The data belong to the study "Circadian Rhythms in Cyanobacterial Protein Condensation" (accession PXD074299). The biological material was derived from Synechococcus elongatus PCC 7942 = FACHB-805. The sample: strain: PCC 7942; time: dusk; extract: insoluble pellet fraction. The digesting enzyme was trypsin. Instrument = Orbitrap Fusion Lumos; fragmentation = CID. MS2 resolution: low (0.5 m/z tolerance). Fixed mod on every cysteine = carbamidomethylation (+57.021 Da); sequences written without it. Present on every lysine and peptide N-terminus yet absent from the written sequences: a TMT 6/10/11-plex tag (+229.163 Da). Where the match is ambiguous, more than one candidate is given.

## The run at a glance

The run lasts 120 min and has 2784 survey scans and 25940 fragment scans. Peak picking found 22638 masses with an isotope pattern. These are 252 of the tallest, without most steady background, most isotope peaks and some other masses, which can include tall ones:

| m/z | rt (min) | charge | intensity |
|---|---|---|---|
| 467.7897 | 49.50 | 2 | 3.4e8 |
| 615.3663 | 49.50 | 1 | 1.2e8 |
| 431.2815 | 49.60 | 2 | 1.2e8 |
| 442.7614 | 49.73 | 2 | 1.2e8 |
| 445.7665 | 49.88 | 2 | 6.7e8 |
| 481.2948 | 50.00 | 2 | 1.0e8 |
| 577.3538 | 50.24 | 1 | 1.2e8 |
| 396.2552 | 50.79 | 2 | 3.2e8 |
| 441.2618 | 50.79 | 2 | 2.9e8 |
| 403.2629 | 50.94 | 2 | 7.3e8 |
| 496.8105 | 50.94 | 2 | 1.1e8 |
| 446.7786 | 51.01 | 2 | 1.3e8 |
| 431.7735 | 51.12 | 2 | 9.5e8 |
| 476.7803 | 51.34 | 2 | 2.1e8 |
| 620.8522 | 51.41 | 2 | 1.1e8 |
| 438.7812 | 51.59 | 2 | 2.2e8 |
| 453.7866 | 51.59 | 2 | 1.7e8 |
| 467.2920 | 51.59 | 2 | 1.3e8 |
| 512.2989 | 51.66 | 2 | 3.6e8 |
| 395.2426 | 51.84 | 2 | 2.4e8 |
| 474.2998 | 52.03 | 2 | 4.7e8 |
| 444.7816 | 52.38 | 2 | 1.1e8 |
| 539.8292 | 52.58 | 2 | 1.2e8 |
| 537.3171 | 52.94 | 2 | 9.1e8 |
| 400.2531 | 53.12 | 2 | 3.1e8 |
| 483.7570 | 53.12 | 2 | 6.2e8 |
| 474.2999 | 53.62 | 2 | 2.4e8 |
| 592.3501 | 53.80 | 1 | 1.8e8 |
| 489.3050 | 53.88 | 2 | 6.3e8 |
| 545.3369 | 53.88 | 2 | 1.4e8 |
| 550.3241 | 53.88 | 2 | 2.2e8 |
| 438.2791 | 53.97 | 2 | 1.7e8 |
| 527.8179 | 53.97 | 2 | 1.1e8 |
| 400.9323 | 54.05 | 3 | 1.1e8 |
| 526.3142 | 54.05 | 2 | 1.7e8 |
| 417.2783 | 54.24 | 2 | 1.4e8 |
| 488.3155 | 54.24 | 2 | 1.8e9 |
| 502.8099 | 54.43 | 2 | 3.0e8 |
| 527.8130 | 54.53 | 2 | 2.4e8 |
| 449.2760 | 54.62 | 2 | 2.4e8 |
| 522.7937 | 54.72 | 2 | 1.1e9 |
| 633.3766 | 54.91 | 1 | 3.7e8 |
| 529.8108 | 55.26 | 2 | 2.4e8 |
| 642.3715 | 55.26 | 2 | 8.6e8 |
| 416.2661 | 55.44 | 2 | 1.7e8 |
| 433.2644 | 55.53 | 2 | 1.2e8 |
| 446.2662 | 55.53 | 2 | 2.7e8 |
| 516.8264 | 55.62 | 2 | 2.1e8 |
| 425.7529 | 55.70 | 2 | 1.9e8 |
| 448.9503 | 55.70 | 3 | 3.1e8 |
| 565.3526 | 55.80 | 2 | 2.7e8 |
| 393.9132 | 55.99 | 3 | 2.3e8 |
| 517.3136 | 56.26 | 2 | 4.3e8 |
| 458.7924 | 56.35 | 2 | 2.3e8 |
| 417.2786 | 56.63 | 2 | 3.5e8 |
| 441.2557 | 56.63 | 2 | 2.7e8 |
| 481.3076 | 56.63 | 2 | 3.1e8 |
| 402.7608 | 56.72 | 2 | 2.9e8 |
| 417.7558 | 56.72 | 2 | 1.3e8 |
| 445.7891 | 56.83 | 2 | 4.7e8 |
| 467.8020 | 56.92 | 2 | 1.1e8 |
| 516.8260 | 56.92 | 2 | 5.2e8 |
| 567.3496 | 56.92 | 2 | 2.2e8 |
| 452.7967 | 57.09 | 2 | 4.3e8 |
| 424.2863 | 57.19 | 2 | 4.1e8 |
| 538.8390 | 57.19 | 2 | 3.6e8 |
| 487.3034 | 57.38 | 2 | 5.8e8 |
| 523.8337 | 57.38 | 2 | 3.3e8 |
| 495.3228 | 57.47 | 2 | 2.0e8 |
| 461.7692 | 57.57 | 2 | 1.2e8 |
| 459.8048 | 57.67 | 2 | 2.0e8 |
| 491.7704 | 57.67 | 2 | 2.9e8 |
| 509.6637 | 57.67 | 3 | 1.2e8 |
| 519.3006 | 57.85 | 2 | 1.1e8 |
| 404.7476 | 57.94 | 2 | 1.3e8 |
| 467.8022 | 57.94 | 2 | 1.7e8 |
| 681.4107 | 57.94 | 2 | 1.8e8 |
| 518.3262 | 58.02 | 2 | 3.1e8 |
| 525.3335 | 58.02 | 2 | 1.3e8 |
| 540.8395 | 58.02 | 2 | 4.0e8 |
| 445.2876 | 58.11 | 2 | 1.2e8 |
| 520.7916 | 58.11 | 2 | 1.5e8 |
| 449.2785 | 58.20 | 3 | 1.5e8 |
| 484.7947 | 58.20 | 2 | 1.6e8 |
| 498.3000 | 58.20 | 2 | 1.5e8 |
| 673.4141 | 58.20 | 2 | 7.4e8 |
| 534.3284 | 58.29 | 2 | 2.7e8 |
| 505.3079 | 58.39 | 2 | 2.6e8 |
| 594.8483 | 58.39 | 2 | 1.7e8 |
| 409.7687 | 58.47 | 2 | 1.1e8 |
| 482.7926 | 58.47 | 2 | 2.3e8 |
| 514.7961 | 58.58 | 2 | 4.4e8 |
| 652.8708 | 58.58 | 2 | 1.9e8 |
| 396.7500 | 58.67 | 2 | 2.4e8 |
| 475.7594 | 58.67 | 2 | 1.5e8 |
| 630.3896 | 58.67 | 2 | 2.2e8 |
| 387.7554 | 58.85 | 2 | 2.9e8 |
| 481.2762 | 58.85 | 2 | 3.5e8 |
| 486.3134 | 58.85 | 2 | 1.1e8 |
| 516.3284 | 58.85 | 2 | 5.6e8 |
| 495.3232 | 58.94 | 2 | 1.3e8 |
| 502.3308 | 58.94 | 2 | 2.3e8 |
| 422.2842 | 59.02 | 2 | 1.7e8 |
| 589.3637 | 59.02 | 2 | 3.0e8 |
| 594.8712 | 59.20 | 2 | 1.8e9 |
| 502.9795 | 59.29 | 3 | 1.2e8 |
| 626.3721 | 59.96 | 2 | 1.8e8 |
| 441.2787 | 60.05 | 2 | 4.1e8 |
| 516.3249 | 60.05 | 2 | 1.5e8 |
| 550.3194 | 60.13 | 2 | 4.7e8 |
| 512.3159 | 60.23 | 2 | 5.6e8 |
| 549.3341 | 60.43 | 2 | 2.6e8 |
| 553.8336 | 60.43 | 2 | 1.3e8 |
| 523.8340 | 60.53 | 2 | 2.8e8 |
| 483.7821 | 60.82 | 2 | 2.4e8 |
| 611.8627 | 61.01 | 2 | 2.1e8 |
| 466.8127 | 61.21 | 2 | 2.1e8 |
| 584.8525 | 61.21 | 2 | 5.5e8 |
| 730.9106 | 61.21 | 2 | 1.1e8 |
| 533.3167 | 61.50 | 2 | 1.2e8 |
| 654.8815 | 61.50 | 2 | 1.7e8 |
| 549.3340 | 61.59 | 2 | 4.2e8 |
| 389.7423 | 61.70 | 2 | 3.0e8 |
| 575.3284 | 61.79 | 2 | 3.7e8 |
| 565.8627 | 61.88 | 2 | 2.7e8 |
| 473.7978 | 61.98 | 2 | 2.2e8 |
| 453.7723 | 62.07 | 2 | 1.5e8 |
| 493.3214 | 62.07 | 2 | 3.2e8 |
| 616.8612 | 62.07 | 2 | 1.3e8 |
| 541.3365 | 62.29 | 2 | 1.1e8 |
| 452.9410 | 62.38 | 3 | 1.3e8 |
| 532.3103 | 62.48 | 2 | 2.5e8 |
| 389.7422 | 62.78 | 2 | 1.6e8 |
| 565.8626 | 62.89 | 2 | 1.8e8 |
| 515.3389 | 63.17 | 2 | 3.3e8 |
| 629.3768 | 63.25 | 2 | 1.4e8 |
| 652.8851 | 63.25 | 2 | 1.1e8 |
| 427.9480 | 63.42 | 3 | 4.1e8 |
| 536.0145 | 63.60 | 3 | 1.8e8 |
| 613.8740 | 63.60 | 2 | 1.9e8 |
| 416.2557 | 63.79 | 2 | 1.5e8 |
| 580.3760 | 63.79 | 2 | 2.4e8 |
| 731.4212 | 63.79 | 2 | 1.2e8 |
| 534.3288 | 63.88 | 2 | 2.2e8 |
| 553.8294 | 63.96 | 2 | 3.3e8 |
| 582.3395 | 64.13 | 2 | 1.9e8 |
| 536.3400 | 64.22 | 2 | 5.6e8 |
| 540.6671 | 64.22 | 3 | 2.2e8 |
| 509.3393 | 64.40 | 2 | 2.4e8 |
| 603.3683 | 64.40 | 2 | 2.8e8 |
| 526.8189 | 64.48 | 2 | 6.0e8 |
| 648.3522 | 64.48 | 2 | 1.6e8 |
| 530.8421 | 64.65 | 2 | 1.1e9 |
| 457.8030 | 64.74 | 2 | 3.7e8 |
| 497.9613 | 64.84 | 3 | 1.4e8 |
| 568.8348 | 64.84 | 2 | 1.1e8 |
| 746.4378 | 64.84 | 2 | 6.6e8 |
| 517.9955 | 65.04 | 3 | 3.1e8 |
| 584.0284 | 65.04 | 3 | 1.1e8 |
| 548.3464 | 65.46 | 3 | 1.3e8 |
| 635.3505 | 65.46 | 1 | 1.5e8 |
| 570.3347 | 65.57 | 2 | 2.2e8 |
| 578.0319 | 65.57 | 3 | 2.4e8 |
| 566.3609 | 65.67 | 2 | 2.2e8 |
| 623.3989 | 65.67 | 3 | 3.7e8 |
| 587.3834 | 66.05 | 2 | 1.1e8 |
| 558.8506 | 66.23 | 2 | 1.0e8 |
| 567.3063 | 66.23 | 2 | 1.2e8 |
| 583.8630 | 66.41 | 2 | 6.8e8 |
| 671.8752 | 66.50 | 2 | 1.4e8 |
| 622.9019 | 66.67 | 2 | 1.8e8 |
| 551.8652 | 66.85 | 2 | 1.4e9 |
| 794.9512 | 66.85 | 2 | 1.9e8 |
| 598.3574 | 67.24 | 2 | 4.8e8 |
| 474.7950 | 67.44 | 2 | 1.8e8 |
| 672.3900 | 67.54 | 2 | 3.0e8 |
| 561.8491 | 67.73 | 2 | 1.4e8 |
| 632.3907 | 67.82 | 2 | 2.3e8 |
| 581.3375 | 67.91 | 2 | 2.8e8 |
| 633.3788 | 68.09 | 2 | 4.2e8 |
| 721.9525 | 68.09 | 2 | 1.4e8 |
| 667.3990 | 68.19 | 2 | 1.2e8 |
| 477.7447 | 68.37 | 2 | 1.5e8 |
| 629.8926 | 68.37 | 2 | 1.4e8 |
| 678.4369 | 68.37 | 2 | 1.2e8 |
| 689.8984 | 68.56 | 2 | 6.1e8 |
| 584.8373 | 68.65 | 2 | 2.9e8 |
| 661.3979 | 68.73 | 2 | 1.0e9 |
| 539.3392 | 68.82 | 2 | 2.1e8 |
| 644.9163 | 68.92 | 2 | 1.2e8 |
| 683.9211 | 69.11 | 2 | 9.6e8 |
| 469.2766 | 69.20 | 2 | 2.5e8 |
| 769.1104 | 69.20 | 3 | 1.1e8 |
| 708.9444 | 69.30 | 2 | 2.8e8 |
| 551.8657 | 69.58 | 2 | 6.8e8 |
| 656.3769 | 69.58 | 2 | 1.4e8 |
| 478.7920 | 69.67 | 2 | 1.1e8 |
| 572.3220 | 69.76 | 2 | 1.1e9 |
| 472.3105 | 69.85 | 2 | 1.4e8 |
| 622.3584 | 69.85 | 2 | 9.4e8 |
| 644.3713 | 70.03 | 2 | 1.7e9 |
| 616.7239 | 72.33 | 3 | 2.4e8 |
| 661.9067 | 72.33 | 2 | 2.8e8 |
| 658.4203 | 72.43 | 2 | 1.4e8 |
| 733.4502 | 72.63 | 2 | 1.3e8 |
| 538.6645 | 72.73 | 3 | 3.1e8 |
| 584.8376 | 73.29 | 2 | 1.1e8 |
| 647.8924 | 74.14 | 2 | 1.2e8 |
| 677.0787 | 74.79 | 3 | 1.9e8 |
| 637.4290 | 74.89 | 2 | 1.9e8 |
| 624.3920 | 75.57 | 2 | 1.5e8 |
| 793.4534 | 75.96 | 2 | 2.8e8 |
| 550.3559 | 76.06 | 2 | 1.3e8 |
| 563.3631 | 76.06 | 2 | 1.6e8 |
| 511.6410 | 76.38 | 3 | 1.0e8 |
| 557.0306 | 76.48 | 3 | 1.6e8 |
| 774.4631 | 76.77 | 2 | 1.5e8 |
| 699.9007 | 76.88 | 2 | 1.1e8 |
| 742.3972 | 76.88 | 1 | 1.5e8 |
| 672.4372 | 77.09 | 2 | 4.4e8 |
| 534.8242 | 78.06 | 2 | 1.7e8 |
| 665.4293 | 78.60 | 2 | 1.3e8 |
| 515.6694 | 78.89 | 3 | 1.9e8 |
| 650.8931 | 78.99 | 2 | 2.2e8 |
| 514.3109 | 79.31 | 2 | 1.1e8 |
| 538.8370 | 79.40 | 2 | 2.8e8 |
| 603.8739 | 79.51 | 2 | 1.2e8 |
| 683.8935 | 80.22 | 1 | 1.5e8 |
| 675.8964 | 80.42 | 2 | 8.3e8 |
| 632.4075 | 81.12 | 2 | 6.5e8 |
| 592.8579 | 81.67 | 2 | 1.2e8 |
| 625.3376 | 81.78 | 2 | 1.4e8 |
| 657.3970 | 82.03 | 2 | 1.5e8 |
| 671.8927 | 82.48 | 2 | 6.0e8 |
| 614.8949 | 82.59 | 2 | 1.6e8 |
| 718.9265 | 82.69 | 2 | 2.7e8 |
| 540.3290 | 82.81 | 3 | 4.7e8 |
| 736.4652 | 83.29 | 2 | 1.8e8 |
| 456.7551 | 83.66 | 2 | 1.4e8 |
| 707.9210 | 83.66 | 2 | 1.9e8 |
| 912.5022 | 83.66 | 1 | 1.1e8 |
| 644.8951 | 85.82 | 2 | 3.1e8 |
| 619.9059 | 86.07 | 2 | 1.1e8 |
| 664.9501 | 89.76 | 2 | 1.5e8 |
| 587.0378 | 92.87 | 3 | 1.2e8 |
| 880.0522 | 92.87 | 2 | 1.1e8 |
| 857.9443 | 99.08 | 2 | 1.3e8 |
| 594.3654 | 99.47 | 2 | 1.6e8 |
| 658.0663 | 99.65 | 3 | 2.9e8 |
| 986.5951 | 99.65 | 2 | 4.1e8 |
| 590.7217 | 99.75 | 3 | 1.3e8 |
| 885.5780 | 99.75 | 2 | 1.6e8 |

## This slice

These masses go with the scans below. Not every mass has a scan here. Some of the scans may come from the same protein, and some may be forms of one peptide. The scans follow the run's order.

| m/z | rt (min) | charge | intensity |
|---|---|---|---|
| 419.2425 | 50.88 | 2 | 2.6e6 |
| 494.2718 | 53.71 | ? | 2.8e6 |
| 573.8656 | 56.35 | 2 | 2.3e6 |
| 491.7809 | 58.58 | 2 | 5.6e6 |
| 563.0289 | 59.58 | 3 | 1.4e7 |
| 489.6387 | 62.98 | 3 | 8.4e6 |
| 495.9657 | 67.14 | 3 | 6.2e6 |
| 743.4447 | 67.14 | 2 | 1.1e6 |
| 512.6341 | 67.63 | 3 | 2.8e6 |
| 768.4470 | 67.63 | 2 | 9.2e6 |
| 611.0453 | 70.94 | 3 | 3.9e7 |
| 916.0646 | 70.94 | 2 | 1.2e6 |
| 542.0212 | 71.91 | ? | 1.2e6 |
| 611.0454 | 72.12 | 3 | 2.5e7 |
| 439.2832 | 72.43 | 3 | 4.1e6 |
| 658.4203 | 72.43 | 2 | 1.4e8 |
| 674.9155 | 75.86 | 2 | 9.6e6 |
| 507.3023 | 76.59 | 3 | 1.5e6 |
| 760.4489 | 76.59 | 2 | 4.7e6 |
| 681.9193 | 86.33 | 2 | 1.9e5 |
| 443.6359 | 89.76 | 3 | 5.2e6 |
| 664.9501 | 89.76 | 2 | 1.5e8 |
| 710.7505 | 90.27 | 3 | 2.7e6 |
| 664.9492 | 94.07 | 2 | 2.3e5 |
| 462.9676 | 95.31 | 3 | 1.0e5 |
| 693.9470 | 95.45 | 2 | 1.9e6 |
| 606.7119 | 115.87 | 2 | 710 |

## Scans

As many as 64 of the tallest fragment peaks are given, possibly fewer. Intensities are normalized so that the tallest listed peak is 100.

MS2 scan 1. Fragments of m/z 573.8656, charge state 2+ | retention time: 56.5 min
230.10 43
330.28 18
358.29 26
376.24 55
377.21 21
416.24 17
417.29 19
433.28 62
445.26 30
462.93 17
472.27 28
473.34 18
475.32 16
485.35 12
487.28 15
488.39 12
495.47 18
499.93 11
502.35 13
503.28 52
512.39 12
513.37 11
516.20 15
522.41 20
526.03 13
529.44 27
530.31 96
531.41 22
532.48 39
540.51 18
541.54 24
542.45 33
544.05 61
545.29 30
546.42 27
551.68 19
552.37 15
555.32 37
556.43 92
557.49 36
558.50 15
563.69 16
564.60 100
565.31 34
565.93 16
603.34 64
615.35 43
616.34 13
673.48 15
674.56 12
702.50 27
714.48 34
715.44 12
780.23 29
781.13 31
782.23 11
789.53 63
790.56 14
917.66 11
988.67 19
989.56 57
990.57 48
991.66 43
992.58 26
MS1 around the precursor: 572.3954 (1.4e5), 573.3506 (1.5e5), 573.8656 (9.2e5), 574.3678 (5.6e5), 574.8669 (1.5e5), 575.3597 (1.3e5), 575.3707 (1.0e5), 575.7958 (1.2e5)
Putative IDs: {"QSVAVGK": "99%"}
From: Adenylosuccinate lyase (Synpcc7942_0315, Q31RH2)
Peak identities: 376.24: y1; 433.28: y2; 532.48: y3; 603.34: y4; 702.50: y5; 789.53: y6; 445.26: b2; 615.35: b4; 714.48: b5; 416.24: y2-NH3; 330.28: a1; 417.29: a2; 358.29: b1 or y1-H2O; 564.60: precursor-H2O++; 616.34: b4 M+1; 715.44: b5 M+1; 790.56: y6 M+1

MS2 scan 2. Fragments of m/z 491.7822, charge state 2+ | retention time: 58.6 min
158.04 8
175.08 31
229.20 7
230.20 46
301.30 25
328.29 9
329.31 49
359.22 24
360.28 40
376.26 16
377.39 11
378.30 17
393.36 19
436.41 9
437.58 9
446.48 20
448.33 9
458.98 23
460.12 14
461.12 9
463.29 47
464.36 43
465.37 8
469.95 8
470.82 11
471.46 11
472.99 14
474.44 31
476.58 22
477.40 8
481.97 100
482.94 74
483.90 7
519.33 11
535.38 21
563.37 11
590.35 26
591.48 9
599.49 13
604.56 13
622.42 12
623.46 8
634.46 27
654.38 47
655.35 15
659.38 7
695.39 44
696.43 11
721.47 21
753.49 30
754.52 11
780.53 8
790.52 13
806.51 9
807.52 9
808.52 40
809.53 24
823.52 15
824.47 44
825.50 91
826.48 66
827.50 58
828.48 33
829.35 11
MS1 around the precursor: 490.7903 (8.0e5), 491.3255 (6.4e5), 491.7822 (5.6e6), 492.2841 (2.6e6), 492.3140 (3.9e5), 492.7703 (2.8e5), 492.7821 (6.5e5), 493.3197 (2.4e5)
Putative IDs: {"VFSASSR": "90%"}
From: Cell shape-determining protein MreB (mreB, Q31RI7)
Peak identities: 175.08: y1; 654.38: y6; 329.31: b1; 563.37: b3; 634.46: b4; 721.47: b5; 808.52: b6; 158.04: y1-NH3; 790.52: b6-H2O; 301.30: a1; 448.33: a2; 535.38: a3; 780.53: a6; 655.35: y6 M+1; 809.53: b6 M+1

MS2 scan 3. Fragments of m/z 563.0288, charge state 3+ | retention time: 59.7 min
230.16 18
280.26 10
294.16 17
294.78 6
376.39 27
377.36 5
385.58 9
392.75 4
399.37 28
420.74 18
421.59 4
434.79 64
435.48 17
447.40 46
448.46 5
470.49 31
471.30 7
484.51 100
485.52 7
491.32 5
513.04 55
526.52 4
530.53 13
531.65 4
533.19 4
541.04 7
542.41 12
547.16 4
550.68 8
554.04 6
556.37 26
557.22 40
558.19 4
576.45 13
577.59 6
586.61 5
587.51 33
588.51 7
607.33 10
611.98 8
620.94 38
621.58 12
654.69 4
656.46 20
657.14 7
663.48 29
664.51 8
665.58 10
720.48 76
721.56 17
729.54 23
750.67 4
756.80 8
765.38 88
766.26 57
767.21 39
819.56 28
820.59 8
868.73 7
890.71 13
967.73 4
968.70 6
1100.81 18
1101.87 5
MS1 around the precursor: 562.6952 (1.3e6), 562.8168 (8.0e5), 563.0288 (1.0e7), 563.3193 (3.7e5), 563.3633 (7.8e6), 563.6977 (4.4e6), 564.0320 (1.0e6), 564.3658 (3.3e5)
Putative IDs: {"KPLAVGSEAK": "99%"}
From: Cell shape-determining protein MreB (mreB, Q31RI7)
Peak identities: 376.39: y1; 447.40: y2; 576.45: y3; 663.48: y4; 720.48: y5; 819.56: y6; 890.71: y7; 1100.81: y9; 587.51: b1; 294.16: b1++; 399.37: b3++; 868.73: b4; 434.79: b4++; 967.73: b5; 484.51: b5++; 513.04: b6++; 556.37: b7++; 620.94: b8++; 656.46: b9++; 611.98: b8-H2O++; 557.22: precursor-H2O+++; 377.36: y1 M+1; 448.46: y2 M+1; 577.59: y3 M+1; 588.51: b1 M+1; 664.51: y4 M+1; 721.56: y5 M+1; 820.59: y6 M+1; 1101.87: y9 M+1

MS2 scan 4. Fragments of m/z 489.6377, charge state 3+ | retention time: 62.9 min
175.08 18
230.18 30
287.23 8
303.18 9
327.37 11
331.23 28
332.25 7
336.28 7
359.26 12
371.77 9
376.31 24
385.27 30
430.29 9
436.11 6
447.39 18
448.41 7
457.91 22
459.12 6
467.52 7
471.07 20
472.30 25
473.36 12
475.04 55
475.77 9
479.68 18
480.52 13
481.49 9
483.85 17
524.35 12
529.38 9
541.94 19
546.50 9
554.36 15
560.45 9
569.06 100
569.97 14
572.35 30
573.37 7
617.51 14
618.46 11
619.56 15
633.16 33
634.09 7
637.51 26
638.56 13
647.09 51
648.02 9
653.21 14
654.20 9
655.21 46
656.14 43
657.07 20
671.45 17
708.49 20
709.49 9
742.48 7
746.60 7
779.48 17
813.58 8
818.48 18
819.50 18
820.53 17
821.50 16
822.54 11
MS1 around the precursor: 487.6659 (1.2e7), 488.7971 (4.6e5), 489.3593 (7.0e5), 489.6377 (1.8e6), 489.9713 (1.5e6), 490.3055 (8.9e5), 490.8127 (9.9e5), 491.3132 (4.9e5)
Putative IDs: {"TPGSVAALRPLR": "99%"}
From: Cell shape-determining protein MreB (mreB, Q31RI7)
Peak identities: 175.08: y1; 385.27: y3; 569.06: y11++; 331.23: b1; 572.35: b4; 671.45: b5; 336.28: b5++; 742.48: b6; 371.77: b6++; 813.58: b7; 541.94: b9++; 647.09: b11++; 524.35: y4-NH3; 708.49: y6-NH3; 554.36: b4-H2O; 573.37: b4 M+1; 709.49: y6-NH3 M+1

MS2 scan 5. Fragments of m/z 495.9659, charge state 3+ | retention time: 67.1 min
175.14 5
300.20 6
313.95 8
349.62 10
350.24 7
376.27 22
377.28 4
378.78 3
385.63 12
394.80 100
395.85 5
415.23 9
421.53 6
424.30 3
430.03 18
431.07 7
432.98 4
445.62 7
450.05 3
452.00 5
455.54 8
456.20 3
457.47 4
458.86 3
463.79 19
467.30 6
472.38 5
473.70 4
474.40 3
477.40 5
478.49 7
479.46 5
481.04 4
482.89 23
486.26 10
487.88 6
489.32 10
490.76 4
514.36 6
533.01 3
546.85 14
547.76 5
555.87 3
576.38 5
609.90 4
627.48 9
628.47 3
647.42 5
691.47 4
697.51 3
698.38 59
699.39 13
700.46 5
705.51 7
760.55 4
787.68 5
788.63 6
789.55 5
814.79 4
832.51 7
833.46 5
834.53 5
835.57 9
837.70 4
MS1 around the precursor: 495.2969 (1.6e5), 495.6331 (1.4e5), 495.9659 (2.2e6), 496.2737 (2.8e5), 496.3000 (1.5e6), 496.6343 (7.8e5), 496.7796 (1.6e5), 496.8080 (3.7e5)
Putative IDs: {"HFLAPDSLK": "99%"}
From: DNA protection during starvation protein (dps, Q55024)
Peak identities: 376.27: y1; 489.32: y2; 576.38: y3; 691.47: y4; 394.80: y5++; 430.03: y6++; 514.36: b2; 627.48: b3; 698.38: b4; 349.62: b4++; 385.63: y5-H2O++; 546.85: b8-H2O++; 486.26: a2; 377.28: y1 M+1; 628.47: b3 M+1; 699.39: b4 M+1

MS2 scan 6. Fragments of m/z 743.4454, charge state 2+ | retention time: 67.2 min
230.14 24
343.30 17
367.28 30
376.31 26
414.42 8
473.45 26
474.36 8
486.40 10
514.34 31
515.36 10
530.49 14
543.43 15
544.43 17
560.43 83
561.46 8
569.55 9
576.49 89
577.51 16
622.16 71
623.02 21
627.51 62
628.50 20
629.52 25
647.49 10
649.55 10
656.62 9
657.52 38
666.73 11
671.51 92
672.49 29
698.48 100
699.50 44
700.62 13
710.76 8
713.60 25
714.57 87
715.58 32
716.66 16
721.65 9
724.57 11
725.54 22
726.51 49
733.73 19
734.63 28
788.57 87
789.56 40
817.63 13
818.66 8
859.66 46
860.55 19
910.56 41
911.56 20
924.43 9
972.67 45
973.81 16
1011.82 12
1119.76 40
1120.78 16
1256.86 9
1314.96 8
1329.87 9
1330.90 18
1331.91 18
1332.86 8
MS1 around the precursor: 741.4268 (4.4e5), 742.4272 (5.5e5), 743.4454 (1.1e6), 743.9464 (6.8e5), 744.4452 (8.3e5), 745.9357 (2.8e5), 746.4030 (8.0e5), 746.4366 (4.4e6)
The same neutral mass as scan 5, at another charge and at about the same time. Recurring here: that scan's b2, b3, b4, y1 and y3.
Putative IDs: {"HFLAPDSLK": "99%"}
From: DNA protection during starvation protein (dps, Q55024)
Peak identities: 376.31: y1; 576.49: y3; 788.57: y5; 859.66: y6; 972.67: y7; 1119.76: y8; 560.43: y8++; 367.28: b1; 514.34: b2; 627.51: b3; 698.48: b4; 910.56: b6; 486.40: a2; 734.63: precursor-H2O++; 515.36: b2 M+1; 577.51: y3 M+1; 628.50: b3 M+1; 699.50: b4 M+1; 789.56: y5 M+1; 860.55: y6 M+1; 911.56: b6 M+1; 973.81: y7 M+1; 1120.78: y8 M+1

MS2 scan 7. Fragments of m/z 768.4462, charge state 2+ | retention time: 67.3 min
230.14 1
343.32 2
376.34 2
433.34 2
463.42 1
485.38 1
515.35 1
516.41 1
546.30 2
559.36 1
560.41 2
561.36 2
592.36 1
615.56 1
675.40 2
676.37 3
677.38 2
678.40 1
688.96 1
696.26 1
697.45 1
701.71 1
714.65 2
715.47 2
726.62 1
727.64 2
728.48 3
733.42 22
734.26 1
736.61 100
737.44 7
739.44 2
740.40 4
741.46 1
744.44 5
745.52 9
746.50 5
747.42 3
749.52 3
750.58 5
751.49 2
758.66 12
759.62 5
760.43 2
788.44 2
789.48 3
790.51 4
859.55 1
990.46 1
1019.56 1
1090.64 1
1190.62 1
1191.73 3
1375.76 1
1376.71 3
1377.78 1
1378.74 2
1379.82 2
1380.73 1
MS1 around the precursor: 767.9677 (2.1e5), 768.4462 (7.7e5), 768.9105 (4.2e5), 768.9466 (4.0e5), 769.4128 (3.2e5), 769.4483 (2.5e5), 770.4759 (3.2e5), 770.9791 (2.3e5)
Putative IDs: {"TAQM[Oxidation]LAELGK": "90%"}
From: 4-hydroxy-tetrahydrodipicolinate reductase (dapB, Q31LA3)
Peak identities: 546.30: y3; 790.51: b5; 728.48: y5-H2O

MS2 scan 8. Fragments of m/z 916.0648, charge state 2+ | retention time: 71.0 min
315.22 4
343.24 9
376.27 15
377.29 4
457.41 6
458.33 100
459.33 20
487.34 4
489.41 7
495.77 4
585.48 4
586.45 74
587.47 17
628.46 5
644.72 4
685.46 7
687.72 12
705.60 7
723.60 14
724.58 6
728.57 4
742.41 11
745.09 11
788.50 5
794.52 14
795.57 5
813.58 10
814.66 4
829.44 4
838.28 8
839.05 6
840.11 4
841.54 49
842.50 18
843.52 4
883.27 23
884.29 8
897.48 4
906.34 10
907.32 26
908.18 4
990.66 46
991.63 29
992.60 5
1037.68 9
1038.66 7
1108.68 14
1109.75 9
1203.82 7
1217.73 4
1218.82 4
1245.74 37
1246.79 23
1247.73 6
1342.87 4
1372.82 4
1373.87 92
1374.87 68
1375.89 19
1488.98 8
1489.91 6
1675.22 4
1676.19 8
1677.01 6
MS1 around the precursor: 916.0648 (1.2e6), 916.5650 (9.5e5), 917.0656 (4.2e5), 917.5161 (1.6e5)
Putative IDs: {"LN[Deamidated]GLGGVPVAHPLK": "99%"}
From: DNA protection during starvation protein (dps, Q55024)
Peak identities: 376.27: y1; 489.41: y2; 586.45: y3; 723.60: y4; 794.52: y5; 990.66: y7; 495.77: y7++; 1203.82: y10; 1373.87: y12; 687.72: y12++; 1488.98: y13; 745.09: y13++; 343.24: b1; 458.33: b2; 628.46: b4; 685.46: b5; 742.41: b6; 841.54: b7; 1037.68: b9; 1108.68: b10; 1245.74: b11; 1342.87: b12; 705.60: y4-H2O; 315.22: a1; 487.34: a3; 813.58: a7; 1217.73: a11; 907.32: precursor-H2O++; 377.29: y1 M+1; 459.33: b2 M+1; 587.47: y3 M+1; 795.57: y5 M+1; 842.50: b7 M+1; 991.63: y7 M+1; 1038.66: b9 M+1; 1109.75: b10 M+1; 1246.79: b11 M+1; 1374.87: y12 M+1; 1489.91: y13 M+1

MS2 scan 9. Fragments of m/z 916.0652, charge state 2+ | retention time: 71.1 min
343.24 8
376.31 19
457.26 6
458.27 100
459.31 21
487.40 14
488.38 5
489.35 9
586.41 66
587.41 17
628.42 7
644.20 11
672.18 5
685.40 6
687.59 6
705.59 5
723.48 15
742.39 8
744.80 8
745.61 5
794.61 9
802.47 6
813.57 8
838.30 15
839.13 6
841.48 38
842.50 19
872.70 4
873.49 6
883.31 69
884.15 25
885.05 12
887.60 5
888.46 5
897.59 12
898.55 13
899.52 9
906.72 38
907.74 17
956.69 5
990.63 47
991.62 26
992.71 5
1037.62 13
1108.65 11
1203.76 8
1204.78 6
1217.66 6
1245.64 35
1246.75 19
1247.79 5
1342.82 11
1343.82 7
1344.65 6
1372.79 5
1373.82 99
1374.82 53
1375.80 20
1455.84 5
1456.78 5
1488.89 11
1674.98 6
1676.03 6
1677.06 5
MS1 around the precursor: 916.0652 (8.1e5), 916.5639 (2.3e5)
Same precursor as scan 8 and at about the same time. The peaks in common include that scan's y4, y5, y7, y10, y12, y12++, y13 and y13++.
Putative IDs: {"LN[Deamidated]GLGGVPVAHPLK": "99%"}
From: DNA protection during starvation protein (dps, Q55024)
Peak identities: 376.31: y1; 489.35: y2; 586.41: y3; 723.48: y4; 794.61: y5; 990.63: y7; 1203.76: y10; 1373.82: y12; 687.59: y12++; 1488.89: y13; 744.80: y13++; 343.24: b1; 458.27: b2; 628.42: b4; 685.40: b5; 742.39: b6; 841.48: b7; 1037.62: b9; 1108.65: b10; 1245.64: b11; 1342.82: b12; 1455.84: b13; 705.59: y4-H2O; 487.40: a3; 813.57: a7; 1217.66: a11; 906.72: precursor-H2O++; 459.31: b2 M+1; 587.41: y3 M+1; 842.50: b7 M+1; 991.62: y7 M+1; 1204.78: y10 M+1; 1246.75: b11 M+1; 1343.82: b12 M+1; 1374.82: y12 M+1; 1456.78: b13 M+1

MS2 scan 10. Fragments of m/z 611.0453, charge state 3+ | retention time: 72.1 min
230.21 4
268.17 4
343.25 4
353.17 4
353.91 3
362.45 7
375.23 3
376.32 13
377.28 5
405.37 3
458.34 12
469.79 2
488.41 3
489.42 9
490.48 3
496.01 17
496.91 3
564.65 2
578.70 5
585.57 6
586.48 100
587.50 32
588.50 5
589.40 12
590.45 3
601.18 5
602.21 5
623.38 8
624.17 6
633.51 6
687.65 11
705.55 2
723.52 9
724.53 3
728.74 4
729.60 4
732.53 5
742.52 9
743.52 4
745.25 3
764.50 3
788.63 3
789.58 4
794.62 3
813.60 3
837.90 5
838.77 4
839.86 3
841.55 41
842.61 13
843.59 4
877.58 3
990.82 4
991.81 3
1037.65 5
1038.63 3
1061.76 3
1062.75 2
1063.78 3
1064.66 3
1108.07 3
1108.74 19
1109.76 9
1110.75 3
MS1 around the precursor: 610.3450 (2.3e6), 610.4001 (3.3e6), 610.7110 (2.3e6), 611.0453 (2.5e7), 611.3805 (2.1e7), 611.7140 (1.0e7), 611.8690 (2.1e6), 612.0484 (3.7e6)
The same neutral mass as scan 8, at another charge. Shared peaks include that scan's y1, y2, y3, y4, y5, y7, y7++ and y12++.
Putative IDs: {"LN[Deamidated]GLGGVPVAHPLK": "98%"}
From: DNA protection during starvation protein (dps, Q55024)
Peak identities: 376.32: y1; 489.42: y2; 586.48: y3; 723.52: y4; 794.62: y5; 990.82: y7; 496.01: y7++; 687.65: y12++; 458.34: b2; 742.52: b6; 841.55: b7; 469.79: b8++; 1037.65: b9; 1108.74: b10; 623.38: b11++; 705.55: y4-H2O; 490.48: y2 M+1; 587.50: y3 M+1; 743.52: b6 M+1; 842.61: b7 M+1; 991.81: y7 M+1; 1038.63: b9 M+1; 1109.76: b10 M+1

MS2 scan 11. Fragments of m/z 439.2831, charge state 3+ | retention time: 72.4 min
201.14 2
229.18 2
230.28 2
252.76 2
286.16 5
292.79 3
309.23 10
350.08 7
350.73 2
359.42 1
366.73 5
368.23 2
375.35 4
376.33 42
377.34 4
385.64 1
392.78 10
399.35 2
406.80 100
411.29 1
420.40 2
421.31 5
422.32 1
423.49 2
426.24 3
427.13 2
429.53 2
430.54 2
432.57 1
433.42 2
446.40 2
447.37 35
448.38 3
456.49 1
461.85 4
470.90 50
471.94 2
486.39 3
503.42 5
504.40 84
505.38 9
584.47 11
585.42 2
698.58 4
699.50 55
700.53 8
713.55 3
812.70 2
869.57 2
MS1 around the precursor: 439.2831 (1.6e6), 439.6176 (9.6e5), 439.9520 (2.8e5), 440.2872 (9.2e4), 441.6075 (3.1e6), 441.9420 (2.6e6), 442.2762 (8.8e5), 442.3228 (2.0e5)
Putative IDs: {"GALIDIGAK": "99%"}
From: Small ribosomal subunit protein bS1 (rpsA, P46228)
Peak identities: 376.33: y1; 447.37: y2; 504.40: y3; 309.23: y4++; 366.73: y5++; 584.47: b4; 292.79: b4++; 699.50: b5; 812.70: b6; 406.80: b6++; 869.57: b7; 470.90: b8++; 486.39: y3-H2O; 461.85: b8-H2O++; 377.34: y1 M+1; 448.38: y2 M+1; 505.38: y3 M+1; 585.42: b4 M+1; 700.53: b5 M+1

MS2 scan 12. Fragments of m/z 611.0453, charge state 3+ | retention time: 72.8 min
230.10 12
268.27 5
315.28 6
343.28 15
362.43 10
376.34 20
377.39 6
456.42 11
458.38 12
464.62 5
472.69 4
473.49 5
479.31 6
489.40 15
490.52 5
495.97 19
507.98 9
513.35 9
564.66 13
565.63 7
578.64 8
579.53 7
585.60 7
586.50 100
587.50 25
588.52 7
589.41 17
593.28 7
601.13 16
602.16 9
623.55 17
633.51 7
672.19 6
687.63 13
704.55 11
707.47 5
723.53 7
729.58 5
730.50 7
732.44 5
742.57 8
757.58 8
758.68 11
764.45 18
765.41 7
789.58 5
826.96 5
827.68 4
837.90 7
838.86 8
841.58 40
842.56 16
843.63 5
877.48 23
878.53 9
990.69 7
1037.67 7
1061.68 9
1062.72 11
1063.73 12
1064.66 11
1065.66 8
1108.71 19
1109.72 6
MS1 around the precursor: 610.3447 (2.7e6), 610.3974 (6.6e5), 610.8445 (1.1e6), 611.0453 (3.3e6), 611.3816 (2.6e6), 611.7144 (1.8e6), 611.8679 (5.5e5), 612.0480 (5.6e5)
Same precursor as scan 10. Shared peaks include scan 10's b11++, y1, y2, y3, y4, y7, y7++ and y12++.
Putative IDs: {"LN[Deamidated]GLGGVPVAHPLK": "98%"}
From: DNA protection during starvation protein (dps, Q55024)
Peak identities: 376.34: y1; 489.40: y2; 586.50: y3; 723.53: y4; 362.43: y4++; 990.69: y7; 495.97: y7++; 687.63: y12++; 343.28: b1; 458.38: b2; 742.57: b6; 841.58: b7; 1037.67: b9; 1108.71: b10; 623.55: b11++; 315.28: a1; 377.39: y1 M+1; 490.52: y2 M+1; 587.50: y3 M+1; 842.56: b7 M+1; 1109.72: b10 M+1

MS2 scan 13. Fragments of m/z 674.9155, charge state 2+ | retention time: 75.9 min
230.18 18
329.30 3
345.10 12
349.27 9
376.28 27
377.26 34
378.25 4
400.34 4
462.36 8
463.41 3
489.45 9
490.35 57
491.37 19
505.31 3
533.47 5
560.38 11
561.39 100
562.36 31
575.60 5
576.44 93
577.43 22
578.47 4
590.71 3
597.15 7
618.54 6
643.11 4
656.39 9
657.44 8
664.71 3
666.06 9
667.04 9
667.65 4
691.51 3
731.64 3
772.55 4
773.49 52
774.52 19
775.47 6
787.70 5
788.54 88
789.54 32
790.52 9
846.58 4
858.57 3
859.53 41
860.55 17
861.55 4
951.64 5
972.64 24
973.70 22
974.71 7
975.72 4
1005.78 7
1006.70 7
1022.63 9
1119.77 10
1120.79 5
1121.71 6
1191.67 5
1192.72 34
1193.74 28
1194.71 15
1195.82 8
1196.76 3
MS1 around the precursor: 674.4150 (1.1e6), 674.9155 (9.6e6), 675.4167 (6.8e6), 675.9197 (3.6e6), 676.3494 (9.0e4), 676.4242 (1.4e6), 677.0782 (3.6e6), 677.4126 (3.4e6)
Relative to scan 5, the neutral mass is about 137.06 Da lighter. Recurring here: that scan's y1, y2, y3 and y4. Moved by the same mass: that scan's b2 to 377.26 (b1 here), b3 to 490.35 (b2 here), b4 to 561.39 (b3 here).
Putative IDs: {"FLAPDSLK": "99%"}
From: DNA protection during starvation protein (dps, Q55024)
Peak identities: 376.28: y1; 489.45: y2; 576.44: y3; 691.51: y4; 788.54: y5; 859.53: y6; 972.64: y7; 377.26: b1; 490.35: b2; 561.39: b3; 773.49: b5; 860.55: b6; 349.27: a1; 462.36: a2; 533.47: a3; 666.06: precursor-H2O++; 378.25: b1 M+1; 491.37: b2 M+1; 562.36: b3 M+1; 577.43: y3 M+1; 774.52: b5 M+1; 789.54: y5 M+1; 861.55: b6 M+1

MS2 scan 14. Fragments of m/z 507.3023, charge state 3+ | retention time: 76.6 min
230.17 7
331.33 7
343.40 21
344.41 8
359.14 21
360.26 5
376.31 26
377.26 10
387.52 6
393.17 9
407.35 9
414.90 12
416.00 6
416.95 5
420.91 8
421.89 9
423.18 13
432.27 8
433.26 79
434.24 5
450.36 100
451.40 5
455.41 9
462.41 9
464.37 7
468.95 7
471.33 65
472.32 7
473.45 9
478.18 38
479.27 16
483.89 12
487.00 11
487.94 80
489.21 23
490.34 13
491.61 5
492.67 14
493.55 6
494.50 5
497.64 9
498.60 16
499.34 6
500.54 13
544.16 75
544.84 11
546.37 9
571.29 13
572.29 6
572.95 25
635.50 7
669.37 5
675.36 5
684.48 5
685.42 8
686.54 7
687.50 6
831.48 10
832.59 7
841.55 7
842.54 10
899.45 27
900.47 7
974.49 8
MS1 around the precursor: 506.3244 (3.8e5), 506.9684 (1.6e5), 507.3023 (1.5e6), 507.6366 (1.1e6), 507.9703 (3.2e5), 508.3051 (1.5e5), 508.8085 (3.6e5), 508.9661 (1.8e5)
Putative IDs: {"TAQMLAELGK": "99%"}
From: 4-hydroxy-tetrahydrodipicolinate reductase (dapB, Q31LA3)
Peak identities: 376.31: y1; 433.26: y2; 546.37: y3; 675.36: y4; 423.18: b6++; 974.49: b7; 487.94: b7++; 544.16: b8++; 572.95: b9++; 841.55: y6-H2O; 842.54: y6-NH3; 434.24: y2 M+1

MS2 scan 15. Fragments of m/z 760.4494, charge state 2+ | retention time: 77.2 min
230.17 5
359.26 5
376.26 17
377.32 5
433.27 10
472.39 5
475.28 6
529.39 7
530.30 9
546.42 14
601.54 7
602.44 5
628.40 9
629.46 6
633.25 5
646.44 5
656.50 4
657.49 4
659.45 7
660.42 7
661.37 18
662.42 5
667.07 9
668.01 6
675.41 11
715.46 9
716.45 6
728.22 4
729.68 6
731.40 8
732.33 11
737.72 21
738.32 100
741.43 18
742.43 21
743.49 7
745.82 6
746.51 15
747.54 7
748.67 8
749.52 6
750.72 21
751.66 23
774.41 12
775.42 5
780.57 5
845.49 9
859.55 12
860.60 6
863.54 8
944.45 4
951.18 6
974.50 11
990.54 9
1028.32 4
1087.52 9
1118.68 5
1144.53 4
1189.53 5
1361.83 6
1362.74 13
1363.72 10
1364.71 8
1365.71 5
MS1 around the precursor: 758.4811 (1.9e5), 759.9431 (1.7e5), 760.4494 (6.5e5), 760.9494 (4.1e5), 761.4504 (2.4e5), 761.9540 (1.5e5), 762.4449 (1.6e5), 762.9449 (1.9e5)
The same neutral mass as scan 14, in a different charge state. Shared peaks include scan 14's b7, y1, y2, y3 and y4.
Putative IDs: {"TAQMLAELGK": "99%"}
From: 4-hydroxy-tetrahydrodipicolinate reductase (dapB, Q31LA3)
Peak identities: 376.26: y1; 433.27: y2; 546.42: y3; 675.41: y4; 746.51: y5; 859.55: y6; 990.54: y7; 1118.68: y8; 1189.53: y9; 530.30: b3; 661.37: b4; 774.41: b5; 845.49: b6; 974.50: b7; 1087.52: b8; 1144.53: b9; 359.26: y1-NH3; 529.39: y3-NH3; 657.49: y4-H2O; 633.25: a4; 751.66: precursor-H2O++; 377.32: y1 M+1; 662.42: b4 M+1; 747.54: y5 M+1; 775.42: b5 M+1; 860.60: y6 M+1

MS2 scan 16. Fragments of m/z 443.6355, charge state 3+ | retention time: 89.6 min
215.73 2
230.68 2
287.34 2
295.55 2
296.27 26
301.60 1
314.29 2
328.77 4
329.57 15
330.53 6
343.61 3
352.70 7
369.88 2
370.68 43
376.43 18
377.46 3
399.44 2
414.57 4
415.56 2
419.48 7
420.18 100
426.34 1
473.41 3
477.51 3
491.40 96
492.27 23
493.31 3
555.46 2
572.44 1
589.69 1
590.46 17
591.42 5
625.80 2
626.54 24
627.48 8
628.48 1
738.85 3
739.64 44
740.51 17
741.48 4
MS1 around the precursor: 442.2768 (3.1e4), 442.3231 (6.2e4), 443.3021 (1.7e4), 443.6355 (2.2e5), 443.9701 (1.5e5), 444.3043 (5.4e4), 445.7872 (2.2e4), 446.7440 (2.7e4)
Putative IDs: {"VLLALVDK": "99%"}
From: Adenylosuccinate lyase (Synpcc7942_0315, Q31RH2)
Peak identities: 376.43: y1; 491.40: y2; 590.46: y3; 555.46: b3; 626.54: b4; 739.64: b5; 370.68: b5++; 420.18: b6++; 477.51: b7++; 473.41: y2-H2O; 377.46: y1 M+1; 492.27: y2 M+1; 591.42: y3 M+1; 627.48: b4 M+1; 740.51: b5 M+1

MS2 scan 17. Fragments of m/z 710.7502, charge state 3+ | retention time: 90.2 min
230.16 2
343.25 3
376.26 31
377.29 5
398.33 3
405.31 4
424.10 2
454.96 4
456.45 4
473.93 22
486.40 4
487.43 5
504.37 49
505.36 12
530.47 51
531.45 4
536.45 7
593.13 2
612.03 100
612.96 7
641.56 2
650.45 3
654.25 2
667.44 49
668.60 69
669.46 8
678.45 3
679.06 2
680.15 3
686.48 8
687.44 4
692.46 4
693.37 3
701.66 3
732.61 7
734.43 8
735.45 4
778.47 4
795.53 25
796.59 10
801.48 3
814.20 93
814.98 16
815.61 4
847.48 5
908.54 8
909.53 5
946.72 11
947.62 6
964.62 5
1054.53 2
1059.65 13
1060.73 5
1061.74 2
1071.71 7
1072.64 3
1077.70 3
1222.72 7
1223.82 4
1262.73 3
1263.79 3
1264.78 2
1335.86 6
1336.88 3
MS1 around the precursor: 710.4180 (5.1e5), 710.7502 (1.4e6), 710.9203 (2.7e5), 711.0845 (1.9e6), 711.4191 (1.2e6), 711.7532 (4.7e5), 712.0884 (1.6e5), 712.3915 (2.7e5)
Putative IDs: {"ALASFQVLYLQYQK": "99%"}
From: DNA protection during starvation protein (dps, Q55024)
Peak identities: 376.26: y1; 504.37: y2; 667.44: y3; 795.53: y4; 398.33: y4++; 908.54: y5; 1071.71: y6; 536.45: y6++; 593.13: y7++; 847.48: b6; 946.72: b7; 473.93: b7++; 1059.65: b8; 530.47: b8++; 1222.72: b9; 612.03: b9++; 1335.86: b10; 668.60: b10++; 732.61: b11++; 814.20: b12++; 486.40: y2-H2O; 487.43: y2-NH3; 650.45: y3-NH3; 778.47: y4-NH3; 377.29: y1 M+1; 505.36: y2 M+1; 796.59: y4 M+1; 909.53: y5 M+1; 947.62: b7 M+1; 1060.73: b8 M+1; 1072.64: y6 M+1; 1223.82: b9 M+1; 1336.88: b10 M+1

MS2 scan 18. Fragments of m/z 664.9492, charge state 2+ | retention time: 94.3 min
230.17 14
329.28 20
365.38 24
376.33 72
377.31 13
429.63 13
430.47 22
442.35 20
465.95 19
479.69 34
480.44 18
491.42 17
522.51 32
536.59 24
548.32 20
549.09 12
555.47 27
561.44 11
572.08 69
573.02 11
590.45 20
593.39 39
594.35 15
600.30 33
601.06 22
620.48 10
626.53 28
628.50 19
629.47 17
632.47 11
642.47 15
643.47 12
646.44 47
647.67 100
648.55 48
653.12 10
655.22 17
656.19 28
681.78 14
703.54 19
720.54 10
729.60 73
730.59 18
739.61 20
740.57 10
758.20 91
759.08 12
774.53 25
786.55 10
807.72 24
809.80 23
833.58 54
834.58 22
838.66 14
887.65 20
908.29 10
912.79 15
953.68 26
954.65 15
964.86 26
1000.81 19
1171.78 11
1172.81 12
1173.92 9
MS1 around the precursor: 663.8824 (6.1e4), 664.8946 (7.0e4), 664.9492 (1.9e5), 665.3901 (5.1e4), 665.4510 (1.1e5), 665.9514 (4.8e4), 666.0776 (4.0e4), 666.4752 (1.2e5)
Same neutral mass as scan 16, in a different charge state, but 5 min later. Recurring here: scan 16's b3, b4, b5, y1, y2 and y3.
Putative IDs: {"VLLALVDK": "99%"}
From: Adenylosuccinate lyase (Synpcc7942_0315, Q31RH2)
Peak identities: 376.33: y1; 491.42: y2; 590.45: y3; 703.54: y4; 774.53: y5; 887.65: y6; 1000.81: y7; 329.28: b1; 442.35: b2; 555.47: b3; 626.53: b4; 739.61: b5; 838.66: b6; 953.68: b7; 656.19: precursor-H2O++; 377.31: y1 M+1; 740.57: b5 M+1; 954.65: b7 M+1

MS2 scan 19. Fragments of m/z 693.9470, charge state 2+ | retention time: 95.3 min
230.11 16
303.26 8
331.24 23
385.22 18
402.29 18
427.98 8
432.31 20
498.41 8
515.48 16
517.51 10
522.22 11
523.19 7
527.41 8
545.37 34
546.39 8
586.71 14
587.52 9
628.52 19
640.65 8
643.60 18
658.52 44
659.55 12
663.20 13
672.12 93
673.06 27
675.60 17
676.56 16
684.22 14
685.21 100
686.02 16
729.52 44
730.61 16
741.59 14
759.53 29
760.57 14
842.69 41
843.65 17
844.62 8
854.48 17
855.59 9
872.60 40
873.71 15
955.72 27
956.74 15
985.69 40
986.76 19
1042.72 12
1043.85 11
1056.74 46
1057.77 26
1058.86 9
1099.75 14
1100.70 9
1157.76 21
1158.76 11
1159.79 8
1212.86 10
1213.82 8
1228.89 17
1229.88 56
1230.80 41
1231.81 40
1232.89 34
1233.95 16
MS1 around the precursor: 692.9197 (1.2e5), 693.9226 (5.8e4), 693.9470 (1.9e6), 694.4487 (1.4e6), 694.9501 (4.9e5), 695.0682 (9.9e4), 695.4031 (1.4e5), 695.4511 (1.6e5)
Putative IDs: {"TTLLTLIGGLR": "99%"}
From: ATPase (Synpcc7942_0564, Q31QS3)
Peak identities: 402.29: y4; 515.48: y5; 628.52: y6; 729.52: y7; 842.69: y8; 955.72: y9; 1056.74: y10; 331.24: b1; 432.31: b2; 545.37: b3; 658.52: b4; 759.53: b5; 872.60: b6; 985.69: b7; 1042.72: b8; 1099.75: b9; 1212.86: b10; 385.22: y4-NH3; 527.41: b3-H2O; 640.65: b4-H2O; 741.59: b5-H2O; 303.26: a1; 517.51: a3; 685.21: precursor-H2O++; 546.39: b3 M+1; 659.55: b4 M+1; 730.61: y7 M+1; 760.57: b5 M+1; 843.65: y8 M+1; 873.71: b6 M+1; 956.74: y9 M+1; 986.76: b7 M+1; 1057.77: y10 M+1; 1100.70: b9 M+1; 1213.82: b10 M+1

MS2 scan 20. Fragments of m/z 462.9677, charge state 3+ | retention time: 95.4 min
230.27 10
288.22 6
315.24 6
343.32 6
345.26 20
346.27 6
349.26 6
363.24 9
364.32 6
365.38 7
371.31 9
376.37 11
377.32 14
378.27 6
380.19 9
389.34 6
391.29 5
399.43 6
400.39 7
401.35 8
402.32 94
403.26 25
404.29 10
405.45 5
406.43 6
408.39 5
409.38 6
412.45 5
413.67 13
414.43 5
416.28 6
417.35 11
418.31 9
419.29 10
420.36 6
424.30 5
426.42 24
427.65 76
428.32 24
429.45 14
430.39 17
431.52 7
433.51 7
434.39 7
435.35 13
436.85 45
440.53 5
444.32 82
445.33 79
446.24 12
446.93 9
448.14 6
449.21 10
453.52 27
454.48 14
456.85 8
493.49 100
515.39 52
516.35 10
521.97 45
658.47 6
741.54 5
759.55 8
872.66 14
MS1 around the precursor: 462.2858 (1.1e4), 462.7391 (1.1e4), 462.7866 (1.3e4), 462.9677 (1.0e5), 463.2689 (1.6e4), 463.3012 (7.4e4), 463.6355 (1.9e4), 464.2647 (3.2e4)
Same neutral mass as scan 19, in a different charge state and at about the same time. Recurring here: that scan's b4, b5, b6, y4 and y5.
Putative IDs: {"TTLLTLIGGLR": "99%"}
From: ATPase (Synpcc7942_0564, Q31QS3)
Peak identities: 288.22: y2; 345.26: y3; 402.32: y4; 515.39: y5; 365.38: y7++; 658.47: b4; 759.55: b5; 380.19: b5++; 872.66: b6; 436.85: b6++; 493.49: b7++; 521.97: b8++; 741.54: b5-H2O; 371.31: b5-H2O++; 403.26: y4 M+1; 516.35: y5 M+1

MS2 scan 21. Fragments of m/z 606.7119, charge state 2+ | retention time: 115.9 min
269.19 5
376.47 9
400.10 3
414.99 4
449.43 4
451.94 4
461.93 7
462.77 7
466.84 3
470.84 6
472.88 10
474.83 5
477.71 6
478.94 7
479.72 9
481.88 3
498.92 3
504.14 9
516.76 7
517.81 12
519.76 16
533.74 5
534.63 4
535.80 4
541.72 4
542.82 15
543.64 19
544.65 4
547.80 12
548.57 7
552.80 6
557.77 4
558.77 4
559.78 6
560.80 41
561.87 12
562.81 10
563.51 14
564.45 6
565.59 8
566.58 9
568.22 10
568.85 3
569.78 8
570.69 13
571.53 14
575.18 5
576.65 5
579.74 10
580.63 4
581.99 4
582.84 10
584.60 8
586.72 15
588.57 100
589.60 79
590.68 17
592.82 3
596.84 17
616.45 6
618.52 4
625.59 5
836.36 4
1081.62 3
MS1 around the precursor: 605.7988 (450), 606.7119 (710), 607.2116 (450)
Putative IDs: not identified

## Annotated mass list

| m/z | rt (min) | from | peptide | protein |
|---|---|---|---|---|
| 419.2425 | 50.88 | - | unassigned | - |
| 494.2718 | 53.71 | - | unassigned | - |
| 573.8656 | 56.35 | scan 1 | QSVAVGK | Adenylosuccinate lyase (Q31RH2) |
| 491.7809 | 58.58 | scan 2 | VFSASSR | mreB |
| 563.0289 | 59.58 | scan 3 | KPLAVGSEAK | mreB |
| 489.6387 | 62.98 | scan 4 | TPGSVAALRPLR | mreB |
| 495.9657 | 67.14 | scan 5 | HFLAPDSLK | dps |
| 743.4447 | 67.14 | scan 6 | HFLAPDSLK | dps |
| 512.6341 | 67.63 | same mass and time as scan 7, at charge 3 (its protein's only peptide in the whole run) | TAQM[Oxidation]LAELGK | dapB (rests on one peptide) |
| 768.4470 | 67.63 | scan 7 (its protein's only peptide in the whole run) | TAQM[Oxidation]LAELGK | dapB (rests on one peptide) |
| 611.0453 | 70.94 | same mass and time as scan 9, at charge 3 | LN[Deamidated]GLGGVPVAHPLK | dps |
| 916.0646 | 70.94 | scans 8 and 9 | LN[Deamidated]GLGGVPVAHPLK | dps |
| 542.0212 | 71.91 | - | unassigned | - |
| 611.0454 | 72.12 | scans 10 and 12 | LN[Deamidated]GLGGVPVAHPLK | dps |
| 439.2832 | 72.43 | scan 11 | GALIDIGAK | rpsA |
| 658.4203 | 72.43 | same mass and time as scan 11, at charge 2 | GALIDIGAK | rpsA |
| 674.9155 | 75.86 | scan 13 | FLAPDSLK | dps |
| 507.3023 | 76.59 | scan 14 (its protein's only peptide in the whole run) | TAQMLAELGK | dapB (rests on one peptide) |
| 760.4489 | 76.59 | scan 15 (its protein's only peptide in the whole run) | TAQMLAELGK | dapB (rests on one peptide) |
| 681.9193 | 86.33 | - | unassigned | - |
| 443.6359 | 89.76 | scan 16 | VLLALVDK | Adenylosuccinate lyase (Q31RH2) |
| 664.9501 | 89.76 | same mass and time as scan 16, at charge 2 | VLLALVDK | Adenylosuccinate lyase (Q31RH2) |
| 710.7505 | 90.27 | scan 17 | ALASFQVLYLQYQK | dps |
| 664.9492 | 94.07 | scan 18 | VLLALVDK | Adenylosuccinate lyase (Q31RH2) |
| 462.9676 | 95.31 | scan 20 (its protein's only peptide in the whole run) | TTLLTLIGGLR | ATPase (Q31QS3) (rests on one peptide) |
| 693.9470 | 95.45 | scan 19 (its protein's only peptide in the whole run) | TTLLTLIGGLR | ATPase (Q31QS3) (rests on one peptide) |
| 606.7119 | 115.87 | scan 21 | unassigned | - |

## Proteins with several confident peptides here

- Scans 1, 16 and 18: 2 peptides of Adenylosuccinate lyase (Synpcc7942_0315, Q31RH2). These scans cover residues 173-179 and 357-364 of its 431 residues.
- Scans 2, 3 and 4: 3 peptides of Cell shape-determining protein MreB (mreB, Q31RI7). These scans cover residues 47-56, 62-73 and 338-344 of its 345 residues.
- Scans 5, 6, 8, 9, 10, 12, 13 and 17: 4 peptides of DNA protection during starvation protein (dps, Q55024). These scans cover residues 35-48, 83-96 and 166-174 of its 176 residues.